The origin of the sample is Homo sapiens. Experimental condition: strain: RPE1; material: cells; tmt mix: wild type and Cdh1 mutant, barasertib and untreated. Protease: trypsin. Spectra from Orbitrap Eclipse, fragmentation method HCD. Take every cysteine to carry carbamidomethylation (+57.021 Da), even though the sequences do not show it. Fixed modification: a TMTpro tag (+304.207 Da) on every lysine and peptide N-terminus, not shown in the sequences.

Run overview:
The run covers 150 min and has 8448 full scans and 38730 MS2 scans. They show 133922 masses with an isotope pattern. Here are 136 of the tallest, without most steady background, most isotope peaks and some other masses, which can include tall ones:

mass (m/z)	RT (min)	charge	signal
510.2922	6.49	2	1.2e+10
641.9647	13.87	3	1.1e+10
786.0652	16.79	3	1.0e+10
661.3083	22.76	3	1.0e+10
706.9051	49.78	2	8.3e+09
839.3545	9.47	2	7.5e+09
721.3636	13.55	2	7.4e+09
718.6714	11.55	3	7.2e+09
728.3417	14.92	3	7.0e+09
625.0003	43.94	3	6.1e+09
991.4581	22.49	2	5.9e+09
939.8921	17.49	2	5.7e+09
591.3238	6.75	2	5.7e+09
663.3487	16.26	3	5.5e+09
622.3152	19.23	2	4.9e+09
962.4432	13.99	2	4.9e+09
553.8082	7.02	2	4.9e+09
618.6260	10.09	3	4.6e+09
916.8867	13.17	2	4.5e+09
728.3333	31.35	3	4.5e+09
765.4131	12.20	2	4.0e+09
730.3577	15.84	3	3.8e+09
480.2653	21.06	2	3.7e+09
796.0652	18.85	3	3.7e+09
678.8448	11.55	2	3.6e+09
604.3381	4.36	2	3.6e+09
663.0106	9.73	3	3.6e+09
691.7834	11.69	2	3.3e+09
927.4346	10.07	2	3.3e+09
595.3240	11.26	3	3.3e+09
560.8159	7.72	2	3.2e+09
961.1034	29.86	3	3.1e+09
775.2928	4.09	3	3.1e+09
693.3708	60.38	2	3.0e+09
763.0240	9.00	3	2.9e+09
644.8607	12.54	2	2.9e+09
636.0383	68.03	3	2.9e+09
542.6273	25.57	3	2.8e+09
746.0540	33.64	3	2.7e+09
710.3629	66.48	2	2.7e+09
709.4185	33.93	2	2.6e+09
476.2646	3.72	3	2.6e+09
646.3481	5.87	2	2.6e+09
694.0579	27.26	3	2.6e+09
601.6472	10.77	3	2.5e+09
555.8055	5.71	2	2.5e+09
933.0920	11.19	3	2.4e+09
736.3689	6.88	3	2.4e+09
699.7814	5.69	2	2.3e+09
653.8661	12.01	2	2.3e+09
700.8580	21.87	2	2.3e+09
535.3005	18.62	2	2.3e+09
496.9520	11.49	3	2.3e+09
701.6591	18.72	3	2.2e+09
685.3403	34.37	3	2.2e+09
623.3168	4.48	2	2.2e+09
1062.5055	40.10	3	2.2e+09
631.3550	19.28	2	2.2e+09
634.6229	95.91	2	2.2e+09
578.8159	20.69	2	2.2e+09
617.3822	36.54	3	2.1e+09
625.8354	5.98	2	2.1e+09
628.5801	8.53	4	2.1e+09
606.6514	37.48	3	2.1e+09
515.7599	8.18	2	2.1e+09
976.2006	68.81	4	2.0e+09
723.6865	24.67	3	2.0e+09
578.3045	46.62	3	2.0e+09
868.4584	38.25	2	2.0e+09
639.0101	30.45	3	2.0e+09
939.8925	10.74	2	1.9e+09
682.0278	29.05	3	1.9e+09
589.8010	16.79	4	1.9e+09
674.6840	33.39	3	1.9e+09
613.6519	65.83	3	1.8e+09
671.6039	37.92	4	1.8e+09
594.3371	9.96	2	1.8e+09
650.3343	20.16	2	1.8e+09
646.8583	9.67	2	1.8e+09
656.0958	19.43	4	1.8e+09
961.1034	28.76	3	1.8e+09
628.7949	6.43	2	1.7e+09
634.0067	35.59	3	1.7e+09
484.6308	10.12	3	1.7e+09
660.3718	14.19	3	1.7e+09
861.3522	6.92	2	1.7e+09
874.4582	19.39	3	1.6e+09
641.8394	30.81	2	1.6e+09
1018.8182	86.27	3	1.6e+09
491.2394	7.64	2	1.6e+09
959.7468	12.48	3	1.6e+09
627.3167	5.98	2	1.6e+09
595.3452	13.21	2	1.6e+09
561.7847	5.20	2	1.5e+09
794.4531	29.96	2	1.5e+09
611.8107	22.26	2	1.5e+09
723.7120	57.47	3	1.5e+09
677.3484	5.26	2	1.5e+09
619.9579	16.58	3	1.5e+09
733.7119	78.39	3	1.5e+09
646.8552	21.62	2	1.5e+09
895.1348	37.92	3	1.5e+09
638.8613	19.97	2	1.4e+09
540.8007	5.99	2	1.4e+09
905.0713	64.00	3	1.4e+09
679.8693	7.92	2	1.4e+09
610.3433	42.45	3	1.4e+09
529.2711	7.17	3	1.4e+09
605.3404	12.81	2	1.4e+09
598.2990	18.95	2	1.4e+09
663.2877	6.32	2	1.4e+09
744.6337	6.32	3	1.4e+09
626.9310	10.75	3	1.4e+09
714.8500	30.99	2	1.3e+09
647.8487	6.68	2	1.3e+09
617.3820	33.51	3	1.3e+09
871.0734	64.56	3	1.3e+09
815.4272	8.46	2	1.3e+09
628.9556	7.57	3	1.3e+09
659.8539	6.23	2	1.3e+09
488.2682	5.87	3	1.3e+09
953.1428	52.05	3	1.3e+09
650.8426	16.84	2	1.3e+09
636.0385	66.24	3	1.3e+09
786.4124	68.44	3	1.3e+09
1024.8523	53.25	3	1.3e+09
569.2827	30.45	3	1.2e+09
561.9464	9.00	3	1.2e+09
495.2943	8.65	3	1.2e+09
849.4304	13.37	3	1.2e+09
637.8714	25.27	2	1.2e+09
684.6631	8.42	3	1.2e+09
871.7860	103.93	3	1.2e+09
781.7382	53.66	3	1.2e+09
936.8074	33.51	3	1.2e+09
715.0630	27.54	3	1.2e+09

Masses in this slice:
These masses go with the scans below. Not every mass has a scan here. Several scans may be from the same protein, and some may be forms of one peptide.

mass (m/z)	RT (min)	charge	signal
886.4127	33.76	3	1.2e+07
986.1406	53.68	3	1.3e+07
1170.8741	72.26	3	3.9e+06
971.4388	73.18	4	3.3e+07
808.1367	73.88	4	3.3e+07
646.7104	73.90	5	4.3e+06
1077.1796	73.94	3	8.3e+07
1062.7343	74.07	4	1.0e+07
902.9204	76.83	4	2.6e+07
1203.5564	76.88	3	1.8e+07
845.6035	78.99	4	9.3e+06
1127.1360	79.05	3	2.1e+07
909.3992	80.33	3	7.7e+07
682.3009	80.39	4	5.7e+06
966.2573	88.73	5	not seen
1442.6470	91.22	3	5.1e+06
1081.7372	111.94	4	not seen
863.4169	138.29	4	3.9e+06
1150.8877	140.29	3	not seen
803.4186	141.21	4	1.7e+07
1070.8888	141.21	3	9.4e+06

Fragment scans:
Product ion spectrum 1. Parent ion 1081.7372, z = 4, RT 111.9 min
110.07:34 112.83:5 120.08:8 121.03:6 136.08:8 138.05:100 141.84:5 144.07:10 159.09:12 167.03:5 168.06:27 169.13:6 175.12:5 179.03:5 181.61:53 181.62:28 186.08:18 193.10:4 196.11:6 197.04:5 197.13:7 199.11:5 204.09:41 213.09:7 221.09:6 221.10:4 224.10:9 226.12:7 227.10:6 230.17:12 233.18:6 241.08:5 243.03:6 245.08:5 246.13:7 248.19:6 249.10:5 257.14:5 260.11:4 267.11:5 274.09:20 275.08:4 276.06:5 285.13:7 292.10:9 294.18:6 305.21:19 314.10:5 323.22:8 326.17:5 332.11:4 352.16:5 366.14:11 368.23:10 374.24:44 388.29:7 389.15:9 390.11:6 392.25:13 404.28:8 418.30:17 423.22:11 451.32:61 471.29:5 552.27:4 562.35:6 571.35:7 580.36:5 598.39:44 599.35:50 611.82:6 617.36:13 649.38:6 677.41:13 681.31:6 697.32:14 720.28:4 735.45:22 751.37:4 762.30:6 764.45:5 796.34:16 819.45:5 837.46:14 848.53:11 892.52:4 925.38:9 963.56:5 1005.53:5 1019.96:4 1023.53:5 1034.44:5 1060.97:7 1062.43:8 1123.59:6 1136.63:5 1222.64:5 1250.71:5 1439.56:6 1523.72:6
Marked peaks: y1 = 451.32, b3-98 = 599.35, y2 = 598.39, imm(H) = 110.07, y3 = 735.45, intact tag = 305.21, b3 = 697.32, PPVE internal = 423.22, y4 = 848.53, y3^2 = 368.23, CLD internal = 389.15, imm(Y) = 136.08, imm(F) = 120.08, NCD internal = 390.11, PPVEEE internal = 681.31, b11-98 = 1523.72, y6 = 1123.59, PPV internal = 294.18, DDT-18 internal = 314.10, PVE internal = 326.17, y5 = 963.56, b2-98 = 471.29, PPVEE internal = 552.27, y9^2 = 751.37, DDT internal = 332.11, b6-98 = 892.52
Possible identities: {"S(ph)PQPPVEEEDEHFDDTVVCLDTYNCDLHFK": 0.90}
From: Heterogeneous nuclear ribonucleoprotein U (HNRNPU, Q00839)

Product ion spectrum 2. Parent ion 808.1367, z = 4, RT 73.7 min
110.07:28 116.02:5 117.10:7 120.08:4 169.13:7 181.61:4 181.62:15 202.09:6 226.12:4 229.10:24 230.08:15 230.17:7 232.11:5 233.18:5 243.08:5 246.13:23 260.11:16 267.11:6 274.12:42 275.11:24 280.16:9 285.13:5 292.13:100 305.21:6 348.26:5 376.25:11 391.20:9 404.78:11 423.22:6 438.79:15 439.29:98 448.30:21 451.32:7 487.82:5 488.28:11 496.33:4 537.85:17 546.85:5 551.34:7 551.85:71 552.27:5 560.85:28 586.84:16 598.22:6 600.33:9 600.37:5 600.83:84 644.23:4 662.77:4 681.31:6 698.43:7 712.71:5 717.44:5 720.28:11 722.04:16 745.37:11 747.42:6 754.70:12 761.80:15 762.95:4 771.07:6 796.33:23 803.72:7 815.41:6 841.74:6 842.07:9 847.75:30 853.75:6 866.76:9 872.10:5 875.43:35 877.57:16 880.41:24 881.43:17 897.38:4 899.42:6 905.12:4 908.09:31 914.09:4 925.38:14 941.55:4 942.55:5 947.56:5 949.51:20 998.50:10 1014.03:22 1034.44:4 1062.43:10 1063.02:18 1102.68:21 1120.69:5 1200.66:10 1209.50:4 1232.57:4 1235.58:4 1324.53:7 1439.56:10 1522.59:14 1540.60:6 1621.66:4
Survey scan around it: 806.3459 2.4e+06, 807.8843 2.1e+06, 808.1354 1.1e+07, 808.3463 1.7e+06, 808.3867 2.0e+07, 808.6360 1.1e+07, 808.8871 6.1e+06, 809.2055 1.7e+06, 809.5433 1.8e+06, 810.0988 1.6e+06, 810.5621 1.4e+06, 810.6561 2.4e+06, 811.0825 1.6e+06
Marked peaks: y2 = 292.13, b3-98^2 = 439.29, b5^2 = 600.83, b5-98^2 = 551.85, y2-18 = 274.12, imm(H) = 110.07, b17^3 = 880.41, b13-98^2 = 1014.03, b5-98 = 1102.68, b12-98^2 = 949.51, b13^2 = 1063.02, b3-98 = 877.57, VC internal = 260.11, b14^3 = 754.70, b2^2 = 404.78, b3^2 = 488.28, b1 = 376.25, b5 = 1200.66, b12^2 = 998.50, b16^3 = 842.07, y3 = 391.20, b15^3 = 803.72, b8-98^2 = 698.43, PPVE internal = 423.22, EH internal = 267.11, intact tag = 305.21, b8^2 = 747.42, PPVEEE internal = 681.31, PPVEE internal = 552.27, a1 = 348.26, a3 = 947.56, VC-28 internal = 232.11, HF internal = 285.13, b4-98^2 = 487.82, b6-98^2 = 600.37, PQ internal = 226.12, b18^3 = 914.09, b9-98^2 = 762.95, imm(F) = 120.08
Possible identities: {"AKS(ph)PQPPVEEEDEHFDDTVVCL": 0.99}
From: Heterogeneous nuclear ribonucleoprotein U (HNRNPU, Q00839)

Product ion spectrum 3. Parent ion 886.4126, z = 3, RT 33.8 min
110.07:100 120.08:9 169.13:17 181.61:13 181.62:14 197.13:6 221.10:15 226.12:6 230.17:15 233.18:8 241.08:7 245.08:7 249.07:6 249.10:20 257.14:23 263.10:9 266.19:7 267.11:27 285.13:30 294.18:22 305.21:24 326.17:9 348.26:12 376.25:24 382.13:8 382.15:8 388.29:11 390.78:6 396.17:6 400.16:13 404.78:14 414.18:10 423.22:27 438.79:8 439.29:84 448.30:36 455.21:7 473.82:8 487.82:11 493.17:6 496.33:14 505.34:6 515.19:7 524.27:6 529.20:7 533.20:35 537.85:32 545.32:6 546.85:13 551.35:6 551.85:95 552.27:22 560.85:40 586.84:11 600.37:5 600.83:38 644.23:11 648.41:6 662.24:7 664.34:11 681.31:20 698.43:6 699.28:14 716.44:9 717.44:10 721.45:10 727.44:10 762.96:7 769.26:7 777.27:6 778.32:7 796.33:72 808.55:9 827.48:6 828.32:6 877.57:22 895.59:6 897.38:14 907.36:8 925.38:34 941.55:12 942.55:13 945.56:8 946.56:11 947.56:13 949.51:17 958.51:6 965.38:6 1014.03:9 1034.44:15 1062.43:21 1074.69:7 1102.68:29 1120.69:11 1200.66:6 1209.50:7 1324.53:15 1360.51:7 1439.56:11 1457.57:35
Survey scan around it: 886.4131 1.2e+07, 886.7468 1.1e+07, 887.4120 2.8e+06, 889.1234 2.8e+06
Relative to scan 2, the neutral mass is about 572.30 Da lighter. Shared peaks include scan 2's b1, b2^2, b5 and b5^2.
Marked peaks: imm(H) = 110.07, b5-98^2 = 551.85, b3-98^2 = 439.29, b5^2 = 600.83, y12 = 1457.57, y4 = 533.20, HF internal = 285.13, b5-98 = 1102.68, EH internal = 267.11, PPVE internal = 423.22, b1 = 376.25, intact tag = 305.21, HF-28 internal = 257.14, PPVEE internal = 552.27, b3-98 = 877.57, PPV internal = 294.18, PPVEEE internal = 681.31, EH-18 internal = 249.10, b12-98^2 = 949.51, PV-28 internal = 169.13, PVEEED internal = 699.28, b2^2 = 404.78, HFD internal = 400.16, a1 = 348.26, y12-18 = 1439.56, y5-18 = 644.23, b4-98^2 = 487.82, EHF internal = 414.18, b2 = 808.55, PVE internal = 326.17, imm(F) = 120.08, FD internal = 263.10, b13-98^2 = 1014.03, DEH internal = 382.13, b9-98^2 = 762.96, y4-18 = 515.19, ED internal = 245.08, y11 = 1360.51, DEHF internal = 529.20, PVEE internal = 455.21, y5 = 662.24, b5 = 1200.66, b10-98^2 = 827.48, y2 = 249.07, PV internal = 197.13, b8-98^2 = 698.43, y6 = 777.27, EHF-18 internal = 396.17, PQ internal = 226.12, b6-98^2 = 600.37
Possible identities: {"AKS(ph)PQPPVEEEDEHFDD": 0.99}
From: Heterogeneous nuclear ribonucleoprotein U (HNRNPU, Q00839)

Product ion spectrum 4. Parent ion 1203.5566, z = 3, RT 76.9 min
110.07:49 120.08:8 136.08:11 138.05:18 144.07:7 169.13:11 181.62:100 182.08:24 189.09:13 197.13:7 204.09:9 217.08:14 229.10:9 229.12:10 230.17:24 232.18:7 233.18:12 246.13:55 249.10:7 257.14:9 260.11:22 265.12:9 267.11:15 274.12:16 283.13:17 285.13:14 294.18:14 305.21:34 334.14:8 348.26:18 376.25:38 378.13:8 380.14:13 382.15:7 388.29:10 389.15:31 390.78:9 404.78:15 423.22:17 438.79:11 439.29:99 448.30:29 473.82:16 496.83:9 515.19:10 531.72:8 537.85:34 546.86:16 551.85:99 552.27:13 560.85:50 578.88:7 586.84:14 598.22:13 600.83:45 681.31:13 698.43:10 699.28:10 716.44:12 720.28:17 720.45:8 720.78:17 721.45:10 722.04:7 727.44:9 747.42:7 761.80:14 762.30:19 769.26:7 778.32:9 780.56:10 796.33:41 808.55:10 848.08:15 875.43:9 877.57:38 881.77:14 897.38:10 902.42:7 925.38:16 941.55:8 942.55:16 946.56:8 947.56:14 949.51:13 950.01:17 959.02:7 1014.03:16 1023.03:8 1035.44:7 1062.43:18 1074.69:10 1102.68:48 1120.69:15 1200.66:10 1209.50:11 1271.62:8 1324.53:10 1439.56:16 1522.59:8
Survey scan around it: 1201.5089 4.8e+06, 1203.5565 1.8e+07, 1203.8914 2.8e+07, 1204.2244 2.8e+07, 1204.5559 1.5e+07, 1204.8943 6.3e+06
Relative to scan 2, this peptide measures about 379.13 Da heavier. The peaks in common include that scan's b1, b2^2, b5, b5^2 and b8^2.
Marked peaks: b3-98^2 = 439.29, b5-98^2 = 551.85, imm(H) = 110.07, b5-98 = 1102.68, b5^2 = 600.83, b3-98 = 877.57, b1 = 376.25, intact tag = 305.21, CLD internal = 389.15, y1 = 182.08, a1 = 348.26, y2 = 283.13, PPVE internal = 423.22, b12-98^2 isotope = 950.01, b13-98^2 = 1014.03, b2^2 = 404.78, PPV internal = 294.18, a3 = 947.56, y3-18 = 380.14, PPVEE internal = 552.27, PPVEEE internal = 681.31, b12-98^2 = 949.51, imm(Y) = 136.08, b5 = 1200.66, a2 = 780.56, b2 = 808.55, PVEEED internal = 699.28, b8-98^2 = 698.43, HFDD internal = 515.19, y2-18 = 265.12, FDD internal = 378.13, imm(F) = 120.08, b8^2 = 747.42
Possible identities: {"AKS(ph)PQPPVEEEDEHFDDTVVCLDTY": 0.90}
From: Heterogeneous nuclear ribonucleoprotein U (HNRNPU, Q00839)

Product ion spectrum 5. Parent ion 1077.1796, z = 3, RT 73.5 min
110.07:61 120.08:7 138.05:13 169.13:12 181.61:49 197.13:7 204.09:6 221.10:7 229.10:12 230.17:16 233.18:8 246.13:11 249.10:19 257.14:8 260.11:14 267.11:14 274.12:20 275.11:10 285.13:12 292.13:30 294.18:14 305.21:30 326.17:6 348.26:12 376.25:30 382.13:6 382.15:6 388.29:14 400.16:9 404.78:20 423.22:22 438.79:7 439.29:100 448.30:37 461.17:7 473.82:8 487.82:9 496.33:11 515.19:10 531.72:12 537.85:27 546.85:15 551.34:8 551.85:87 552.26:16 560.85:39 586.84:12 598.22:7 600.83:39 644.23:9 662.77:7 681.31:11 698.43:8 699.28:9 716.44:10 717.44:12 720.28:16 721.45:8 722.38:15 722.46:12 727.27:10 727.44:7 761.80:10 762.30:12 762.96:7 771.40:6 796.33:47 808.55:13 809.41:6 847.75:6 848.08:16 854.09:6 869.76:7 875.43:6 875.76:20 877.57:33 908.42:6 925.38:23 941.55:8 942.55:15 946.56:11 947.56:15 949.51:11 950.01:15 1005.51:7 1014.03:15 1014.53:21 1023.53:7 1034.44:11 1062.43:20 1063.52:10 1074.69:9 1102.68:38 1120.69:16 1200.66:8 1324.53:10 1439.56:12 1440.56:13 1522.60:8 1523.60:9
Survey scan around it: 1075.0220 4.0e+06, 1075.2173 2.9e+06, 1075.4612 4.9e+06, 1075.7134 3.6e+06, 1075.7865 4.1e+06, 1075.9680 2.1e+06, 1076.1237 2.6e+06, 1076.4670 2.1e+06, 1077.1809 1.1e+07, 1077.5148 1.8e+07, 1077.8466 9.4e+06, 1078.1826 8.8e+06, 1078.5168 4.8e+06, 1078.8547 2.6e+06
The same neutral mass as scan 2, at another charge and at about the same time. Recurring here: that scan's b1, b2^2, b5, b5^2 and y2.
Marked peaks: b3-98^2 = 439.29, b5-98^2 = 551.85, imm(H) = 110.07, b5^2 = 600.83, b5-98 = 1102.68, b3-98 = 877.57, b1 = 376.25, intact tag = 305.21, y2 = 292.13, PPVE internal = 423.22, b13-98^2 isotope = 1014.53, y2-18 = 274.12, b2^2 = 404.78, PPVEE internal = 552.26, b12-98^2 isotope = 950.01, b13-98^2 = 1014.03, a3 = 947.56, PPV internal = 294.18, b2 = 808.55, a1 = 348.26, PPVEEE internal = 681.31, b12-98^2 = 949.51, HFDD internal = 515.19, HFD internal = 400.16, PVEEED internal = 699.28, b4-98^2 = 487.82, b5 = 1200.66, b8-98^2 = 698.43, imm(F) = 120.08, b9-98^2 = 762.96, DEH internal = 382.13, PVE internal = 326.17
Possible identities: {"AKS(ph)PQPPVEEEDEHFDDTVVCL": 0.70}
From: Heterogeneous nuclear ribonucleoprotein U (HNRNPU, Q00839), if the peptide is right

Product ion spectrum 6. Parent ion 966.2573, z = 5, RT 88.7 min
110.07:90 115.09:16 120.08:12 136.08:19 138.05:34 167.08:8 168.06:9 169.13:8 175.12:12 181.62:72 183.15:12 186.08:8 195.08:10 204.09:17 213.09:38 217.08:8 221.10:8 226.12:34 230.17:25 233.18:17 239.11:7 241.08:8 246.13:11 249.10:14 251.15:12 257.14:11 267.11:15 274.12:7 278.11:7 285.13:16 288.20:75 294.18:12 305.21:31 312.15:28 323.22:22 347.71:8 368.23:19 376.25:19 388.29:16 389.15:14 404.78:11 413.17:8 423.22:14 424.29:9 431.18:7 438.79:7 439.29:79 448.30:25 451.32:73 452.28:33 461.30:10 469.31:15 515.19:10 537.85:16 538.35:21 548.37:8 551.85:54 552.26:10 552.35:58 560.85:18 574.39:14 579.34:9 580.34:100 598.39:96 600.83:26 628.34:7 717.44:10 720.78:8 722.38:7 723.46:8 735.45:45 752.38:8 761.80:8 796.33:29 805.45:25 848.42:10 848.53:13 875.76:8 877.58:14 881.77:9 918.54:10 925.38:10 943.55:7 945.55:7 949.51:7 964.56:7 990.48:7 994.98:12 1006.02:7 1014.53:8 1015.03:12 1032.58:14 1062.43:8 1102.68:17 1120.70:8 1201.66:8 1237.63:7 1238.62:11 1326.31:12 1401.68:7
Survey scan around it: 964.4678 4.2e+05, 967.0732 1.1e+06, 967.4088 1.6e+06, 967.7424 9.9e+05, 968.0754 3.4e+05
Against scan 1, the neutral mass is about 503.33 Da heavier. Shared peaks include scan 1's y1, y2, y3, y3^2 and y4.
Marked peaks: y2 = 598.39, imm(H) = 110.07, b3-98^2 = 439.29, y1 = 451.32, b5-98^2 isotope = 552.35, b5-98^2 = 551.85, y3 = 735.45, intact tag = 305.21, b5^2 = 600.83, imm(Y) = 136.08, y3^2 = 368.23, b1 = 376.25, b5-98 = 1102.68, CLD internal = 389.15, PPVE internal = 423.22, b3-98 = 877.58, y4 = 848.53, imm(F) = 120.08, PPV internal = 294.18, y13^2 = 994.98, b2^2 = 404.78, PPVEE internal = 552.26, y3-18 = 717.44, HFDD internal = 515.19, y5-18 = 945.55, y7 = 1237.63, b12-98^2 = 949.51, DDTV internal = 431.18
Possible identities: {"AKS(ph)PQPPVEEEDEHFDDTVVCLDTYNCDLHFK": 0.90}
From: Heterogeneous nuclear ribonucleoprotein U (HNRNPU, Q00839)

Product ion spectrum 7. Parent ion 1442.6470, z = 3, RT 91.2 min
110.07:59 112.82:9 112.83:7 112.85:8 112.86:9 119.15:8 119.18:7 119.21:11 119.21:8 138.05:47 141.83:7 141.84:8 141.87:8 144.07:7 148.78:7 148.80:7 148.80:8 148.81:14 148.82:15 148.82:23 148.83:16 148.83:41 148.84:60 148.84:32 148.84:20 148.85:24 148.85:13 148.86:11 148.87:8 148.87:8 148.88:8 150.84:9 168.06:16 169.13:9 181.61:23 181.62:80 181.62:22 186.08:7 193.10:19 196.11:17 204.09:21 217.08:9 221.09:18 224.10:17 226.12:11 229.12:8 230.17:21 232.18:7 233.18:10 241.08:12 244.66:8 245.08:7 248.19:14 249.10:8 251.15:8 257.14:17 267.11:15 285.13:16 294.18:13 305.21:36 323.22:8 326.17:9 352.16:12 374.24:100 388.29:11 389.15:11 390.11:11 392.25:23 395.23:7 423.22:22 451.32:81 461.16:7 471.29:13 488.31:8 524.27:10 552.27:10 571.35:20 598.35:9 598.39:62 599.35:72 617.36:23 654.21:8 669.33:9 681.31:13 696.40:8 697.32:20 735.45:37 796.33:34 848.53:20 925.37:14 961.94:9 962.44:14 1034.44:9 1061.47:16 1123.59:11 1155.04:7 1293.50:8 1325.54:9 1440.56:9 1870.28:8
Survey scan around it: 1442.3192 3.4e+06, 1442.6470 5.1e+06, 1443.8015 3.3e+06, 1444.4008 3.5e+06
Marked peaks: y1 = 451.32, b3-98 = 599.35, y2 = 598.39, imm(H) = 110.07, y3 = 735.45, intact tag = 305.21, PPVE internal = 423.22, b3 = 697.32, y4 = 848.53, b14-98^2 isotope = 962.44, PPVEEE internal = 681.31, PPV internal = 294.18, b2-98 = 471.29, y6 = 1123.59, NCD internal = 390.11, CLD internal = 389.15, PPVEE internal = 552.27, a3 = 669.33, b14-98^2 = 961.94, PVE internal = 326.17, b4-98 = 696.40
Possible identities: {"S(ph)PQPPVEEEDEHFDDTVVCLDTYNCDLHFK picked at isotope +2": 0.90}
From: Heterogeneous nuclear ribonucleoprotein U (HNRNPU, Q00839)

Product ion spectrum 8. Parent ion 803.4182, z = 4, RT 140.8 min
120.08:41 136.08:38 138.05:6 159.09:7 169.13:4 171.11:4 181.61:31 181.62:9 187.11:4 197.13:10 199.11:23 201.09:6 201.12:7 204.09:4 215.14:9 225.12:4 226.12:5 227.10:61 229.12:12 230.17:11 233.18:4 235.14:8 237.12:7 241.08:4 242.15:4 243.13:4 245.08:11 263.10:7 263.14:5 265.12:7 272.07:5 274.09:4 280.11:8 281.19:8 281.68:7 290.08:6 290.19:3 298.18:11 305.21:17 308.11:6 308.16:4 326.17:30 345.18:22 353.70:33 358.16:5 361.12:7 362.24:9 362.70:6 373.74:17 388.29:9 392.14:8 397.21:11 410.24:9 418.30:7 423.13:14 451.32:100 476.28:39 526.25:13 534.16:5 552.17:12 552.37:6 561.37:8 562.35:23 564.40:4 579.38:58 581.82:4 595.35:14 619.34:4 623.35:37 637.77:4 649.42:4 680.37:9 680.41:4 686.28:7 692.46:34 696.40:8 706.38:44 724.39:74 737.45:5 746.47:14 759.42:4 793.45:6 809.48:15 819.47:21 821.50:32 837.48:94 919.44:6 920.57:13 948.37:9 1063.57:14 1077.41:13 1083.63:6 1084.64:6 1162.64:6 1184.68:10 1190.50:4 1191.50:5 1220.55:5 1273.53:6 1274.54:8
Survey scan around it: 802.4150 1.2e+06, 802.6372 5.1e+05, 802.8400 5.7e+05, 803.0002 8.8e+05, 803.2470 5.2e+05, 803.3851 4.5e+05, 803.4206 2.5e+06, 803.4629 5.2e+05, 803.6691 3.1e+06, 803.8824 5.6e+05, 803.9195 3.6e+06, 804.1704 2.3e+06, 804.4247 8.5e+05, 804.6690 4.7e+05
Marked peaks: y1 = 451.32, b5 = 837.48, b4 = 724.39, PE internal = 227.10, y2 = 579.38, b4-18 = 706.38, imm(F) = 120.08, b2 = 476.28, imm(Y) = 136.08, b3 = 623.35, y3 = 692.46, y4 = 821.50, PEV internal = 326.17, y2-17 = 562.35, PE-28 internal = 199.11, b5-18 = 819.47, intact tag = 305.21, a5 = 809.48, b7 = 1063.57, a3 = 595.35, CFD internal = 423.13, PEVAE internal = 526.25, y5 = 920.57, EV internal = 229.12, ECFD internal = 552.17, DE internal = 245.08, PEVA internal = 397.21, TL-18 internal = 197.13, y7 = 1184.68, b1 = 362.24, TL internal = 215.14, a4 = 696.40, YV-28 internal = 235.14, y2-18 = 561.37, FDE internal = 392.14, CF-28 internal = 280.11, y2-17^2 = 281.68, TY-28 internal = 237.12, EV-28 internal = 201.12, TY internal = 265.12, AEC internal = 361.12, FD internal = 263.10, PEVAEC internal = 686.28, y6 isotope = 1084.64, CF internal = 308.11, b8 = 1162.64, y6 = 1083.63, AE internal = 201.09, EC internal = 290.08, YV internal = 263.14, DEI internal = 358.16, EC-18 internal = 272.07, PEV-18 internal = 308.16, VA internal = 171.11, LQ internal = 242.15, EI internal = 243.13, EI-18 internal = 225.12, y2^2 = 290.19
Possible identities: {"GNFTLPEVAECFDEITYVELQK": 0.99}
From: Heterogeneous nuclear ribonucleoprotein U (HNRNPU, Q00839)

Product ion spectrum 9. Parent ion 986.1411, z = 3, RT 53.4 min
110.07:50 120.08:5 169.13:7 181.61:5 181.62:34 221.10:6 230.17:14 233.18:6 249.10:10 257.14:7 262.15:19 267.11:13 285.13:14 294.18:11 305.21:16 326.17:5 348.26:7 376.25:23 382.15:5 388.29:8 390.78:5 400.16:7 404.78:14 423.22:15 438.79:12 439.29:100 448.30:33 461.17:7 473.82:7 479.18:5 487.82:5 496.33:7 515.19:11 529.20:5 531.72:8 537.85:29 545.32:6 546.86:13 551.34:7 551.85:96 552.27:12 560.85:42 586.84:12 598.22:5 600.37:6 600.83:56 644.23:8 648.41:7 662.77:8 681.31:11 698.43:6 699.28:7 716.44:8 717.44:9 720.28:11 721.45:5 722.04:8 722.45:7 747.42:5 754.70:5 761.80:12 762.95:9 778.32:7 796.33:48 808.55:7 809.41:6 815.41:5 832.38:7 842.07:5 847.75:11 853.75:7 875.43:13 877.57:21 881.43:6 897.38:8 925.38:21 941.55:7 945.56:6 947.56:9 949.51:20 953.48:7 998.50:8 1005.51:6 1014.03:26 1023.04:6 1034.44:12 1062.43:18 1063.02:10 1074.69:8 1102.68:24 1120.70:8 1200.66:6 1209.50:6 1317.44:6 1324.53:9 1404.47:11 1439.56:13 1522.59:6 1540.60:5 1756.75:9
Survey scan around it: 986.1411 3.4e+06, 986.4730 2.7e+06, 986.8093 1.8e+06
Relative to scan 2, this peptide measures about 273.12 Da lighter. Recurring here: that scan's b1, b2^2, b5, b5^2, b8^2, b12^2 and b13^2.
Marked peaks: b3-98^2 = 439.29, b5-98^2 = 551.85, b5^2 = 600.83, imm(H) = 110.07, b13-98^2 = 1014.03, b5-98 = 1102.68, b1 = 376.25, b3-98 = 877.57, b12-98^2 = 949.51, intact tag = 305.21, PPVE internal = 423.22, HF internal = 285.13, b2^2 = 404.78, EH internal = 267.11, PPVEE internal = 552.27, PPV internal = 294.18, HFDD internal = 515.19, PPVEEE internal = 681.31, b13^2 = 1063.02, EH-18 internal = 249.10, a3 = 947.56, b9-98^2 = 762.95, y15 = 1756.75, b12^2 = 998.50, HFD internal = 400.16, HF-28 internal = 257.14, b2 = 808.55, p-98^3 = 953.48, y7 = 832.38, PVEEED internal = 699.28, a1 = 348.26, b8-98^2 = 698.43, b5 = 1200.66, b6-98^2 = 600.37, PVE internal = 326.17, imm(F) = 120.08, FDDT internal = 479.18, b4-98^2 = 487.82, b8^2 = 747.42, DEHF internal = 529.20
Possible identities: {"AKS(ph)PQPPVEEEDEHFDDTVV": 0.99}
From: Heterogeneous nuclear ribonucleoprotein U (HNRNPU, Q00839)

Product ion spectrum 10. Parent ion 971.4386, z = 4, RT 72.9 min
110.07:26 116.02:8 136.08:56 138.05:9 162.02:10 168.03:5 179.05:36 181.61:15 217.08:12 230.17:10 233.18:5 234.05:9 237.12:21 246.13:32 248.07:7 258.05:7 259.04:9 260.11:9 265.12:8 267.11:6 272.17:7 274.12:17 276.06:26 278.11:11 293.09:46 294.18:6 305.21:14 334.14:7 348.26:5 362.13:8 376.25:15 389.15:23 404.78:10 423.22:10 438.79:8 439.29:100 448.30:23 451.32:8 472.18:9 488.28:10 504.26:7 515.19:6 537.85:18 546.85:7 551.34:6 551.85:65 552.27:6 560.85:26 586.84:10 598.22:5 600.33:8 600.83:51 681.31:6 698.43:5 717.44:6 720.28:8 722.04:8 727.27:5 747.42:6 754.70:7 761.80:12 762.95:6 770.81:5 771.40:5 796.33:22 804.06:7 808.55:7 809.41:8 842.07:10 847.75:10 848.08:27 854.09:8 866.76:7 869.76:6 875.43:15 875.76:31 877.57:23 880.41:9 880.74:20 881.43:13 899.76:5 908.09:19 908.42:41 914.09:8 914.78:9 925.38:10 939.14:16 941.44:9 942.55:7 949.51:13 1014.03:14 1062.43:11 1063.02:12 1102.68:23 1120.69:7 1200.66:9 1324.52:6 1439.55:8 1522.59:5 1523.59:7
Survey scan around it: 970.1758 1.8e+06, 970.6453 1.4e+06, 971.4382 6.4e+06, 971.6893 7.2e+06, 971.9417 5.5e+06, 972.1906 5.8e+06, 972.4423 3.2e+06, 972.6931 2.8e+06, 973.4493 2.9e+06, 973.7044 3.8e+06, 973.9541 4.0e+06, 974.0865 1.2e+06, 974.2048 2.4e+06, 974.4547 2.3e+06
Against scan 4, the neutral mass is about 274.08 Da heavier. The peaks in common include scan 4's b1, b2, b2^2, b5, b5^2 and b8^2.
Marked peaks: b3-98^2 = 439.29, b5-98^2 = 551.85, imm(Y) = 136.08, b5^2 = 600.83, y2 = 293.09, y1 = 179.05, CL-28 internal = 246.13, imm(H) = 110.07, y2-17 = 276.06, CLD internal = 389.15, b5-98 = 1102.68, b3-98 = 877.57, TY-28 internal = 237.12, b17^3 isotope = 880.74, CL internal = 274.12, b1 = 376.25, b13-98^2 = 1014.03, intact tag = 305.21, b12-98^2 = 949.51, DT internal = 217.08, b13^2 = 1063.02, YN internal = 278.11, b2^2 = 404.78, b16^3 = 842.07, PPVE internal = 423.22, b3^2 = 488.28, b17^3 = 880.41, b5 = 1200.66, VC internal = 260.11, b18^3 = 914.09, TY internal = 265.12, b14^3 = 754.70, b2 = 808.55, PPV internal = 294.18, EH internal = 267.11, HFDD internal = 515.19, b8^2 = 747.42, PPVEEE internal = 681.31, PPVEE internal = 552.27, b9-98^2 = 762.95, a1 = 348.26, b8-98^2 = 698.43
Possible identities: {"AKS(ph)PQPPVEEEDEHFDDTVVCLDTYNC": 0.99}
From: Heterogeneous nuclear ribonucleoprotein U (HNRNPU, Q00839)

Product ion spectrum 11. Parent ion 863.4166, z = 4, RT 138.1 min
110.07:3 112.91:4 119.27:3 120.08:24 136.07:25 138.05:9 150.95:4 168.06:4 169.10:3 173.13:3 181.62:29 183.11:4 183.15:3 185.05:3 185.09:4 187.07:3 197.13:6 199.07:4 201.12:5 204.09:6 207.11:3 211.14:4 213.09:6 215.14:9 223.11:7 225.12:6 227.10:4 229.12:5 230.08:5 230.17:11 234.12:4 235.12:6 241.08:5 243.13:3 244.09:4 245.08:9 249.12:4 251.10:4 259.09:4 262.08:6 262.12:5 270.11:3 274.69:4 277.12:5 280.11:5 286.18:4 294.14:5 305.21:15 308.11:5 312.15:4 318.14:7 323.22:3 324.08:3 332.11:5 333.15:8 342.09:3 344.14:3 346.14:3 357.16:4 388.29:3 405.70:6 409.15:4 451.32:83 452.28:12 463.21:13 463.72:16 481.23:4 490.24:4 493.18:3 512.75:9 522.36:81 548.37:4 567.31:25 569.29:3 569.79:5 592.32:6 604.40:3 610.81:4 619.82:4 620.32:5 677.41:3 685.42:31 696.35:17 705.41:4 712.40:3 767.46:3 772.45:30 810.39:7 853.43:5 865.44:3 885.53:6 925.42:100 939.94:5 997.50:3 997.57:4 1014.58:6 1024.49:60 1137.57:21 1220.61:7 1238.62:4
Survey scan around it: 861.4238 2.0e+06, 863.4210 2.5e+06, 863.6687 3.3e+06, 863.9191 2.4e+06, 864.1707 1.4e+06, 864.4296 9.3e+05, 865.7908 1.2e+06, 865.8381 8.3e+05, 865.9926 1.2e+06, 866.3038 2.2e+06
Marked peaks: b5 = 925.42, y1 = 451.32, y2 = 522.36, b6 = 1024.49, y3 = 685.42, y4 = 772.45, imm(Y) = 136.07, b2 = 567.31, imm(F) = 120.08, b7 = 1137.57, b3 = 696.35, intact tag = 305.21, b1 = 452.28, DE internal = 245.08, IT internal = 215.14, FAN internal = 333.15, b4 = 810.39, b8-18 = 1220.61, SY-28 internal = 223.11, y5 = 885.53, EL-18 internal = 225.12, TC internal = 262.08, y6 = 1014.58, IT-18 internal = 197.13, CF-28 internal = 280.11, NF internal = 262.12, CF internal = 308.11, ESD internal = 332.11, LS internal = 201.12, EV internal = 229.12, ND internal = 230.08, FE internal = 277.12, SY internal = 251.10, FE-28 internal = 249.12, NF-28 internal = 234.12, b8 = 1238.62, EN internal = 244.09, TCF internal = 409.15, LS-18 internal = 183.11, DEV internal = 344.14, CFAN internal = 493.18, LS-28 internal = 173.13, EL internal = 243.13
Possible identities: {"FDENDVITCFANFESDEVELSYAK": 0.99}
From: Heterogeneous nuclear ribonucleoprotein U (HNRNPU, Q00839)

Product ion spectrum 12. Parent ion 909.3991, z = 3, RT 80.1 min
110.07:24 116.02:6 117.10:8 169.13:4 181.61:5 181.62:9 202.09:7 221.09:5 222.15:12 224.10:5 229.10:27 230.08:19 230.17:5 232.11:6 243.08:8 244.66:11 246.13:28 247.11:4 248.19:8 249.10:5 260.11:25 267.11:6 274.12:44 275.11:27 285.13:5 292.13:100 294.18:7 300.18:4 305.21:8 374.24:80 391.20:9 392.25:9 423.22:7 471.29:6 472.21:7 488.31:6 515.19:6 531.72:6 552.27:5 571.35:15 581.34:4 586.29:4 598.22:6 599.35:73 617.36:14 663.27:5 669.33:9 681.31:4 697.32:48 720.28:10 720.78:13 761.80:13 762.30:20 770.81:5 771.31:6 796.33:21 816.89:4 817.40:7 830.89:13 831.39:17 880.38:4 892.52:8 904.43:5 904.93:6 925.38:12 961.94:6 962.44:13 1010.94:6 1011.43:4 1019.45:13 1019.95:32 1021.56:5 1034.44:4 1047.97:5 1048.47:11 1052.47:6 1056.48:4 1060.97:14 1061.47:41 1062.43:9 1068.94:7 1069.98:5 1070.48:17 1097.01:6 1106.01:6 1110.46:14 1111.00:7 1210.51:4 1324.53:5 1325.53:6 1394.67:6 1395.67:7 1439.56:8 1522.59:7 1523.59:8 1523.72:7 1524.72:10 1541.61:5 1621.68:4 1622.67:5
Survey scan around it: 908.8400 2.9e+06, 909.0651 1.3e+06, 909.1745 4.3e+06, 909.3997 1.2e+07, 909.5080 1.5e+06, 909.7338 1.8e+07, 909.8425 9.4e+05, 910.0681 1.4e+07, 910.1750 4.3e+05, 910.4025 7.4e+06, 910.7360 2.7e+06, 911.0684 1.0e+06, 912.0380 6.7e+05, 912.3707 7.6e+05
Relative to scan 2, the neutral mass is about 503.34 Da lighter. Shared peaks include scan 2's y2 and y3. Moved by the same mass: scan 2's b5 to 697.32 (b3 here).
Marked peaks: y2 = 292.13, b3-98 = 599.35, b3 = 697.32, y2-18 = 274.12, imm(H) = 110.07, b12-98^2 isotope = 831.39, b16-17^2 = 1110.46, b14-98^2 isotope = 962.44, b15-98^2 = 1019.45, b12-98^2 = 830.89, b11-98 isotope = 1524.72, a3 = 669.33, y3 = 391.20, intact tag = 305.21, b6-98 = 892.52, b1 = 472.21, PPV internal = 294.18, PPVE internal = 423.22, b11-98 = 1523.72, b10-98 isotope = 1395.67, b14-98^2 = 961.94, b2-98 = 471.29, b13-98^2 isotope = 904.93, HFDD internal = 515.19, b10-98 = 1394.67, PPVEE internal = 552.27, b7-98 = 1021.56, b13-98^2 = 904.43, b16-98^2 = 1069.98, PPVEEE internal = 681.31
Possible identities: {"S(ph)PQPPVEEEDEHFDDTVVCL": 0.99}
From: Heterogeneous nuclear ribonucleoprotein U (HNRNPU, Q00839)

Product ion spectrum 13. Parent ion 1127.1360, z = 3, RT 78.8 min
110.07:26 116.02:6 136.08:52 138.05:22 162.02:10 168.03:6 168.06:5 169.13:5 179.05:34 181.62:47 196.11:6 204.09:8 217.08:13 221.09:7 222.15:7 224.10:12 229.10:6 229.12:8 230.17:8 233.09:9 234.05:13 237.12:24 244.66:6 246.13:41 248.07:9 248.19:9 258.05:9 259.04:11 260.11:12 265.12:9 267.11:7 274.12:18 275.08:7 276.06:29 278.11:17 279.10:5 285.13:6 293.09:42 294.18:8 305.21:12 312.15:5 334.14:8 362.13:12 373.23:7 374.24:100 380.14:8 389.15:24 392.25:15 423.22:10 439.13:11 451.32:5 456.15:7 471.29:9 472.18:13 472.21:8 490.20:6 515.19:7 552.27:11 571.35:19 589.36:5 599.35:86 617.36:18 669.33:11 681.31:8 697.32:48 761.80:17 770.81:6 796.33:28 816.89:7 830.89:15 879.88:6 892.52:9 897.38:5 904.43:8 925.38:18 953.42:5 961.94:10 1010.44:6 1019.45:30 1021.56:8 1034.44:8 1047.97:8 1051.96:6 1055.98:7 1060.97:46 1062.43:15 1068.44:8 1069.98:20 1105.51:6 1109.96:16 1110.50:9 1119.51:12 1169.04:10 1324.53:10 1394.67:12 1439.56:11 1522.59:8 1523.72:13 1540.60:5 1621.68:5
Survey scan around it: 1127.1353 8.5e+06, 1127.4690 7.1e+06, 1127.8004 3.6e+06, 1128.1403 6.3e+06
Relative to scan 10, the neutral mass is about 503.34 Da lighter. Shared peaks include scan 10's y1 and y2. Moved by the same mass: that scan's b5 to 697.32 (b3 here).
Marked peaks: b3-98 = 599.35, imm(Y) = 136.08, b3 = 697.32, y2 = 293.09, y1 = 179.05, b15-98^2 = 1019.45, y2-17 = 276.06, imm(H) = 110.07, CLD internal = 389.15, b16-98^2 = 1069.98, b16-18^2 = 1109.96, b12-98^2 = 830.89, b11-98 = 1523.72, DTY-18 internal = 362.13, b10-98 = 1394.67, b17-98^2 = 1119.51, intact tag = 305.21, PPVEE internal = 552.27, y3-17 = 439.13, a3 = 669.33, PPVE internal = 423.22, b18-98^2 = 1169.04, b14-98^2 = 961.94, b6-98 = 892.52, b2-98 = 471.29, DTY internal = 380.14, PPVEEE internal = 681.31, PPV internal = 294.18, b7-98 = 1021.56, b15^2 = 1068.44, b1 = 472.21, b13-98^2 = 904.43, y3 = 456.15, y2-18 = 275.08, HFDD internal = 515.19, CLDT internal = 490.20, b12^2 = 879.88, b11 = 1621.68, b13^2 = 953.42
Possible identities: {"S(ph)PQPPVEEEDEHFDDTVVCLDTYNC": 0.99}
From: Heterogeneous nuclear ribonucleoprotein U (HNRNPU, Q00839)

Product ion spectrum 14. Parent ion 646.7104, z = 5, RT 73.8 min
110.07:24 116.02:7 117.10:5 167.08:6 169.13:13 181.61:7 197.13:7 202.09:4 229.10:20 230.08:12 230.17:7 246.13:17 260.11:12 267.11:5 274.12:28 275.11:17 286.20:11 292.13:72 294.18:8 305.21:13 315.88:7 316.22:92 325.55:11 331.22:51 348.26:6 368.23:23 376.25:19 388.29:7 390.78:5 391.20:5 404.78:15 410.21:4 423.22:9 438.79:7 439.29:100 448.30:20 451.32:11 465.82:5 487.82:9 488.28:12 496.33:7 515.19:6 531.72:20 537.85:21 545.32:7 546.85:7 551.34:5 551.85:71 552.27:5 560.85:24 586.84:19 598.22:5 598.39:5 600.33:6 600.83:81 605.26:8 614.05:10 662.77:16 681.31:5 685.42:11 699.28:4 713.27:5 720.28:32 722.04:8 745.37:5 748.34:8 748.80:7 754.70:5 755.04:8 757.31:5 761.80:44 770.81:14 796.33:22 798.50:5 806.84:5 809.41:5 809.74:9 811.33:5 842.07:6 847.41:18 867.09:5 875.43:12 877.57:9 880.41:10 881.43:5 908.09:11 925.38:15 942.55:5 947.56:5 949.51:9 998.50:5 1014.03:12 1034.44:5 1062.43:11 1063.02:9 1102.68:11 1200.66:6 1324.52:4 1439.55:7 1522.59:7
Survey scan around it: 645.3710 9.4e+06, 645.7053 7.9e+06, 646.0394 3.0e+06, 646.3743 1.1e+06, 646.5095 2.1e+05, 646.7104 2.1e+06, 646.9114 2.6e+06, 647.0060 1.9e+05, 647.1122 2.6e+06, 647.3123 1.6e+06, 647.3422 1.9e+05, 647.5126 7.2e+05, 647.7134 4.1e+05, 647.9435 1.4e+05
Same neutral mass as scan 2, in a different charge state and at about the same time. The peaks in common include that scan's b5^2, b12^2, b13^2, b14^3, b16^3, b17^3, y2 and y3.
Marked peaks: b3-98^2 = 439.29, b5^2 = 600.83, y2 = 292.13, b5-98^2 = 551.85, y2-18 = 274.12, imm(H) = 110.07, b1 = 376.25, b2^2 = 404.78, intact tag = 305.21, b13-98^2 = 1014.03, b3^2 = 488.28, b5-98 = 1102.68, b17^3 = 880.41, b3-98 = 877.57, PPVE internal = 423.22, b12-98^2 = 949.51, b13^2 = 1063.02, b4-98^2 = 487.82, PPV internal = 294.18, b14^3 isotope = 755.04, a1 = 348.26, b16^3 = 842.07, b5 = 1200.66, HFDD internal = 515.19, y3 = 391.20, b12^2 = 998.50, PPVEEE internal = 681.31, PPVEE internal = 552.27, b14^3 = 754.70, PVEEED internal = 699.28
Possible identities: {"AKS(ph)PQPPVEEEDEHFDDTVVCL": 0.99}
From: Heterogeneous nuclear ribonucleoprotein U (HNRNPU, Q00839)

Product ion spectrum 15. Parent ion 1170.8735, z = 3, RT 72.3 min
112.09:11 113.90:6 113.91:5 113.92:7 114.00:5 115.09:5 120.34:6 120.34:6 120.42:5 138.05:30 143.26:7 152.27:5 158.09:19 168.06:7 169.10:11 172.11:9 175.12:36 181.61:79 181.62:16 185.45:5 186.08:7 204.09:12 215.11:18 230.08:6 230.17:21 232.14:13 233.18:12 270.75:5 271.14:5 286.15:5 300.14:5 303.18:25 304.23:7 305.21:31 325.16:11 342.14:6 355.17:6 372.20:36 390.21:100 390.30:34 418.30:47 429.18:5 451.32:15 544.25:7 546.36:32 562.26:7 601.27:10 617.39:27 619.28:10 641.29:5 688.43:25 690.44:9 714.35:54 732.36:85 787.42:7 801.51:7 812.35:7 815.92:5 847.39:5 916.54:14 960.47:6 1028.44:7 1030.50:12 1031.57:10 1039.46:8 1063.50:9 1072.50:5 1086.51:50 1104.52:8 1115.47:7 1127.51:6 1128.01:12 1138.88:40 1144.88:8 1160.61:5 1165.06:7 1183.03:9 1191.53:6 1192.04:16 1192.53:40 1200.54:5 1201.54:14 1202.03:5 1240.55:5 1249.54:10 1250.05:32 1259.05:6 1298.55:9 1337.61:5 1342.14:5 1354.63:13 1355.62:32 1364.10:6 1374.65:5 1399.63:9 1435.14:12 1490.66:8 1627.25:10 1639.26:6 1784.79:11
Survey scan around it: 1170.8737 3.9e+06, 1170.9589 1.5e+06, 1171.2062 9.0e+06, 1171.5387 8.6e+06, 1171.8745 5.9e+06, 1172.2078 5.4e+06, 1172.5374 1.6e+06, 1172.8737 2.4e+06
Marked peaks: y4 = 390.21, y8 = 732.36, y8-18 = 714.35, y12-98 = 1086.51, b1 = 418.30, y25-98^2 2nd isotope = 1192.53, y1 = 175.12, y4-18 = 372.20, a1 = 390.30, b2 = 546.36, intact tag = 305.21, b3 = 617.39, b4 = 688.43, y3 = 303.18, y1-17 = 158.09, y2-17 = 215.11, y25-98^2 isotope = 1192.04, b6 = 916.54, y2 = 232.14, y15-98 = 1354.63, PA internal = 169.10, imm(R-17) = 112.09, y7 = 619.28, y7-18 = 601.27, b7 = 1031.57, b5 = 801.51, y6 = 562.26, y6-18 = 544.25, y25-98^2 = 1191.53, y10 = 960.47, GGD internal = 230.08, y3-17 = 286.15, QAA internal = 271.14, b8 = 1160.61, b13^2 = 815.92, PAM internal = 300.14, PAME internal = 429.18, y9 = 847.39
Possible identities: {"LQAALDDEEAGGRPAMEPGNGS(ph)LDLGGDSAGR": 0.99}
From: Heterogeneous nuclear ribonucleoprotein U (HNRNPU, Q00839)

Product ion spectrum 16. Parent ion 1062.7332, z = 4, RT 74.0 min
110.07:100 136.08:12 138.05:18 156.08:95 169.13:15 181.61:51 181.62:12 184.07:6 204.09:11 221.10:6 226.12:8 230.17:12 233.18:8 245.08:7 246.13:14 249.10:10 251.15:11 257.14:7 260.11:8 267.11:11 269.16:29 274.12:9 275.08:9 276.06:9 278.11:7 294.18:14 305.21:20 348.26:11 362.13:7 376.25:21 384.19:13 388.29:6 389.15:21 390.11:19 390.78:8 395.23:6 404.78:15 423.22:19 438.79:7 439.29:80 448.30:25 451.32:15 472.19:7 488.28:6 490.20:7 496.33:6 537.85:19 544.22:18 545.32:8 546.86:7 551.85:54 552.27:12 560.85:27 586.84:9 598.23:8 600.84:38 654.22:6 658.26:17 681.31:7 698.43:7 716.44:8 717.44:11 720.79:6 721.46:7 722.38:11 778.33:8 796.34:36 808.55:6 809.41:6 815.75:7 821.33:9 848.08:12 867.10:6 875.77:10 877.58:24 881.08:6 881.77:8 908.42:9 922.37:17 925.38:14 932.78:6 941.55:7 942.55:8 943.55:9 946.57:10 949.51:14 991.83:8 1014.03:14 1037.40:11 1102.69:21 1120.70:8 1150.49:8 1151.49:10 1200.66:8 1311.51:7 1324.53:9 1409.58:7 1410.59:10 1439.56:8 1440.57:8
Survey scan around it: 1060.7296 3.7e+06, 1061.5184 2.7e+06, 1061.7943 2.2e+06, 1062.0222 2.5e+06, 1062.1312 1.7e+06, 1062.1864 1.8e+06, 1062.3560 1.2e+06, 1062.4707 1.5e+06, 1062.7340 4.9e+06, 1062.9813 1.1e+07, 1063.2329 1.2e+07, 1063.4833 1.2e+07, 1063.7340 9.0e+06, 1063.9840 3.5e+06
Against scan 10, this peptide measures about 365.18 Da heavier. Recurring here: that scan's b1, b2, b2^2, b3^2, b5 and b5^2. Shifted by that mass: scan 10's y1 to 544.22 (y4 here), y2 to 658.26 (y5 here).
Marked peaks: imm(H) = 110.07, y1 = 156.08, b3-98^2 = 439.29, b5-98^2 = 551.85, b5^2 = 600.84, y2 = 269.16, b3-98 = 877.58, CLD internal = 389.15, b5-98 = 1102.69, b1 = 376.25, intact tag = 305.21, PPVE internal = 423.22, NCD internal = 390.11, y4 = 544.22, y5 = 658.26, y7 = 922.37, b2^2 = 404.78, PPV internal = 294.18, CL-28 internal = 246.13, b12-98^2 = 949.51, b13-98^2 = 1014.03, y3 = 384.19, PPVEE internal = 552.27, imm(Y) = 136.08, a1 = 348.26, EH internal = 267.11, y2-18 = 251.15, y8 = 1037.40, EH-18 internal = 249.10, y11 isotope = 1410.59, CL internal = 274.12, NC internal = 275.08, CD internal = 276.06, y6 = 821.33, PQ internal = 226.12, b5 = 1200.66, VC internal = 260.11, ED internal = 245.08, YN internal = 278.11, b8-98^2 = 698.43, CLDT internal = 490.20, y11 = 1409.58, PPVEEE internal = 681.31, b2 = 808.55, b3^2 = 488.28
Possible identities: {"AKS(ph)PQPPVEEEDEHFDDTVVCLDTYNCDLH": 0.99}
From: Heterogeneous nuclear ribonucleoprotein U (HNRNPU, Q00839)

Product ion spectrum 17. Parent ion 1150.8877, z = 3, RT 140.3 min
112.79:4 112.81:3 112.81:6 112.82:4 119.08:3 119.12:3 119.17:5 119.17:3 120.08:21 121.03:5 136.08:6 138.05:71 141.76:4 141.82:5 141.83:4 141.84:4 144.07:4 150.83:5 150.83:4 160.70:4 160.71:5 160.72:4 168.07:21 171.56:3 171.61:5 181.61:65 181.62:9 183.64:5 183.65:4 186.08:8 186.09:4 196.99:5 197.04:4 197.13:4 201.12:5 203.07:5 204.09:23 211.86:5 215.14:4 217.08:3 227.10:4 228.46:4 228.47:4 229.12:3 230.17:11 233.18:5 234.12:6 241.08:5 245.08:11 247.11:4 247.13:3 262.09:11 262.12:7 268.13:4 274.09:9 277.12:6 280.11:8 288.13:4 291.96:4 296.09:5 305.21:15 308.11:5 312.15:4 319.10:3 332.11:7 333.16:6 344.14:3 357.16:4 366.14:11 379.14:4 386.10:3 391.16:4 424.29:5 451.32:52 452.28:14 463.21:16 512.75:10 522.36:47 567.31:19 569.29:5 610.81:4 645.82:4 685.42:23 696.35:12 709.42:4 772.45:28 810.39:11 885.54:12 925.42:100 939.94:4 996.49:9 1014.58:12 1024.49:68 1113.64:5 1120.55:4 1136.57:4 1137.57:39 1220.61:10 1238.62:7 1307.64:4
Same neutral mass as scan 11, in a different charge state, but 2 min later. Recurring here: scan 11's b7, b8, y1, y2, y3, y4, y5 and y6.
Marked peaks: b5 = 925.42, b6 = 1024.49, y1 = 451.32, y2 = 522.36, b7 = 1137.57, y4 = 772.45, y3 = 685.42, imm(F) = 120.08, b2 = 567.31, intact tag = 305.21, b1 = 452.28, y5 = 885.54, y6 = 1014.58, b3 = 696.35, DE internal = 245.08, TC internal = 262.09, b4 = 810.39, b8-18 = 1220.61, a6 = 996.49, CF-28 internal = 280.11, NF internal = 262.12, b8 = 1238.62, ESD internal = 332.11, NF-28 internal = 234.12, FE internal = 277.12, imm(Y) = 136.08, FAN internal = 333.16, CF internal = 308.11, a1 = 424.29, LS internal = 201.12, y7 = 1113.64, SD internal = 203.07, IT internal = 215.14, IT-18 internal = 197.13, CFA internal = 379.14, AN internal = 186.09, NFE internal = 391.16, b7-17 = 1120.55, EV internal = 229.12, ES internal = 217.08, DEV internal = 344.14
Possible identities: {"FDENDVITCFANFESDEVELSYAK": 0.99}
From: Heterogeneous nuclear ribonucleoprotein U (HNRNPU, Q00839)

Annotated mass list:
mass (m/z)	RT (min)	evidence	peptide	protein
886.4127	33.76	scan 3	AKS(ph)PQPPVEEEDEHFDD	HNRNPU
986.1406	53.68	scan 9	AKS(ph)PQPPVEEEDEHFDDTVV	HNRNPU
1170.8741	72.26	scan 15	LQAALDDEEAGGRPAMEPGNGS(ph)LDLGGDSAGR	HNRNPU
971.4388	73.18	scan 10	AKS(ph)PQPPVEEEDEHFDDTVVCLDTYNC	HNRNPU
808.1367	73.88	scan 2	AKS(ph)PQPPVEEEDEHFDDTVVCL	HNRNPU
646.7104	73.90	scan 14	AKS(ph)PQPPVEEEDEHFDDTVVCL	HNRNPU
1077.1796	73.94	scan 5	AKS(ph)PQPPVEEEDEHFDDTVVCL (uncertain)	HNRNPU, if the peptide is right
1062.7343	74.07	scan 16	AKS(ph)PQPPVEEEDEHFDDTVVCLDTYNCDLH	HNRNPU
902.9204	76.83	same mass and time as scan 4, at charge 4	AKS(ph)PQPPVEEEDEHFDDTVVCLDTY	HNRNPU
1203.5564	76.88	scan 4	AKS(ph)PQPPVEEEDEHFDDTVVCLDTY	HNRNPU
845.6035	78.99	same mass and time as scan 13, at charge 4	S(ph)PQPPVEEEDEHFDDTVVCLDTYNC	HNRNPU
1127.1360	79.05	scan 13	S(ph)PQPPVEEEDEHFDDTVVCLDTYNC	HNRNPU
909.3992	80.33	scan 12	S(ph)PQPPVEEEDEHFDDTVVCL	HNRNPU
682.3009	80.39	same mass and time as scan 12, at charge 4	S(ph)PQPPVEEEDEHFDDTVVCL	HNRNPU
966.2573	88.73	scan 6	AKS(ph)PQPPVEEEDEHFDDTVVCLDTYNCDLHFK	HNRNPU
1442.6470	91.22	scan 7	S(ph)PQPPVEEEDEHFDDTVVCLDTYNCDLHFK picked at isotope +2	HNRNPU
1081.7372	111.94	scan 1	S(ph)PQPPVEEEDEHFDDTVVCLDTYNCDLHFK	HNRNPU
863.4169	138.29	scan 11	FDENDVITCFANFESDEVELSYAK	HNRNPU
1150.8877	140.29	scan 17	FDENDVITCFANFESDEVELSYAK	HNRNPU
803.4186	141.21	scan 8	GNFTLPEVAECFDEITYVELQK	HNRNPU
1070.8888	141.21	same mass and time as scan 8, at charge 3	GNFTLPEVAECFDEITYVELQK	HNRNPU

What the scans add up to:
- Scans 1, 2, 3, 4, 6, 7, 8, 9, 10, 11, 12, 13, 14, 15, 16 and 17: 13 peptides of Heterogeneous nuclear ribonucleoprotein U (HNRNPU, Q00839). These scans cover residues 38-69, 269-300, 400-423 and 638-659 of its 825 residues. Scan 5 may belong here too.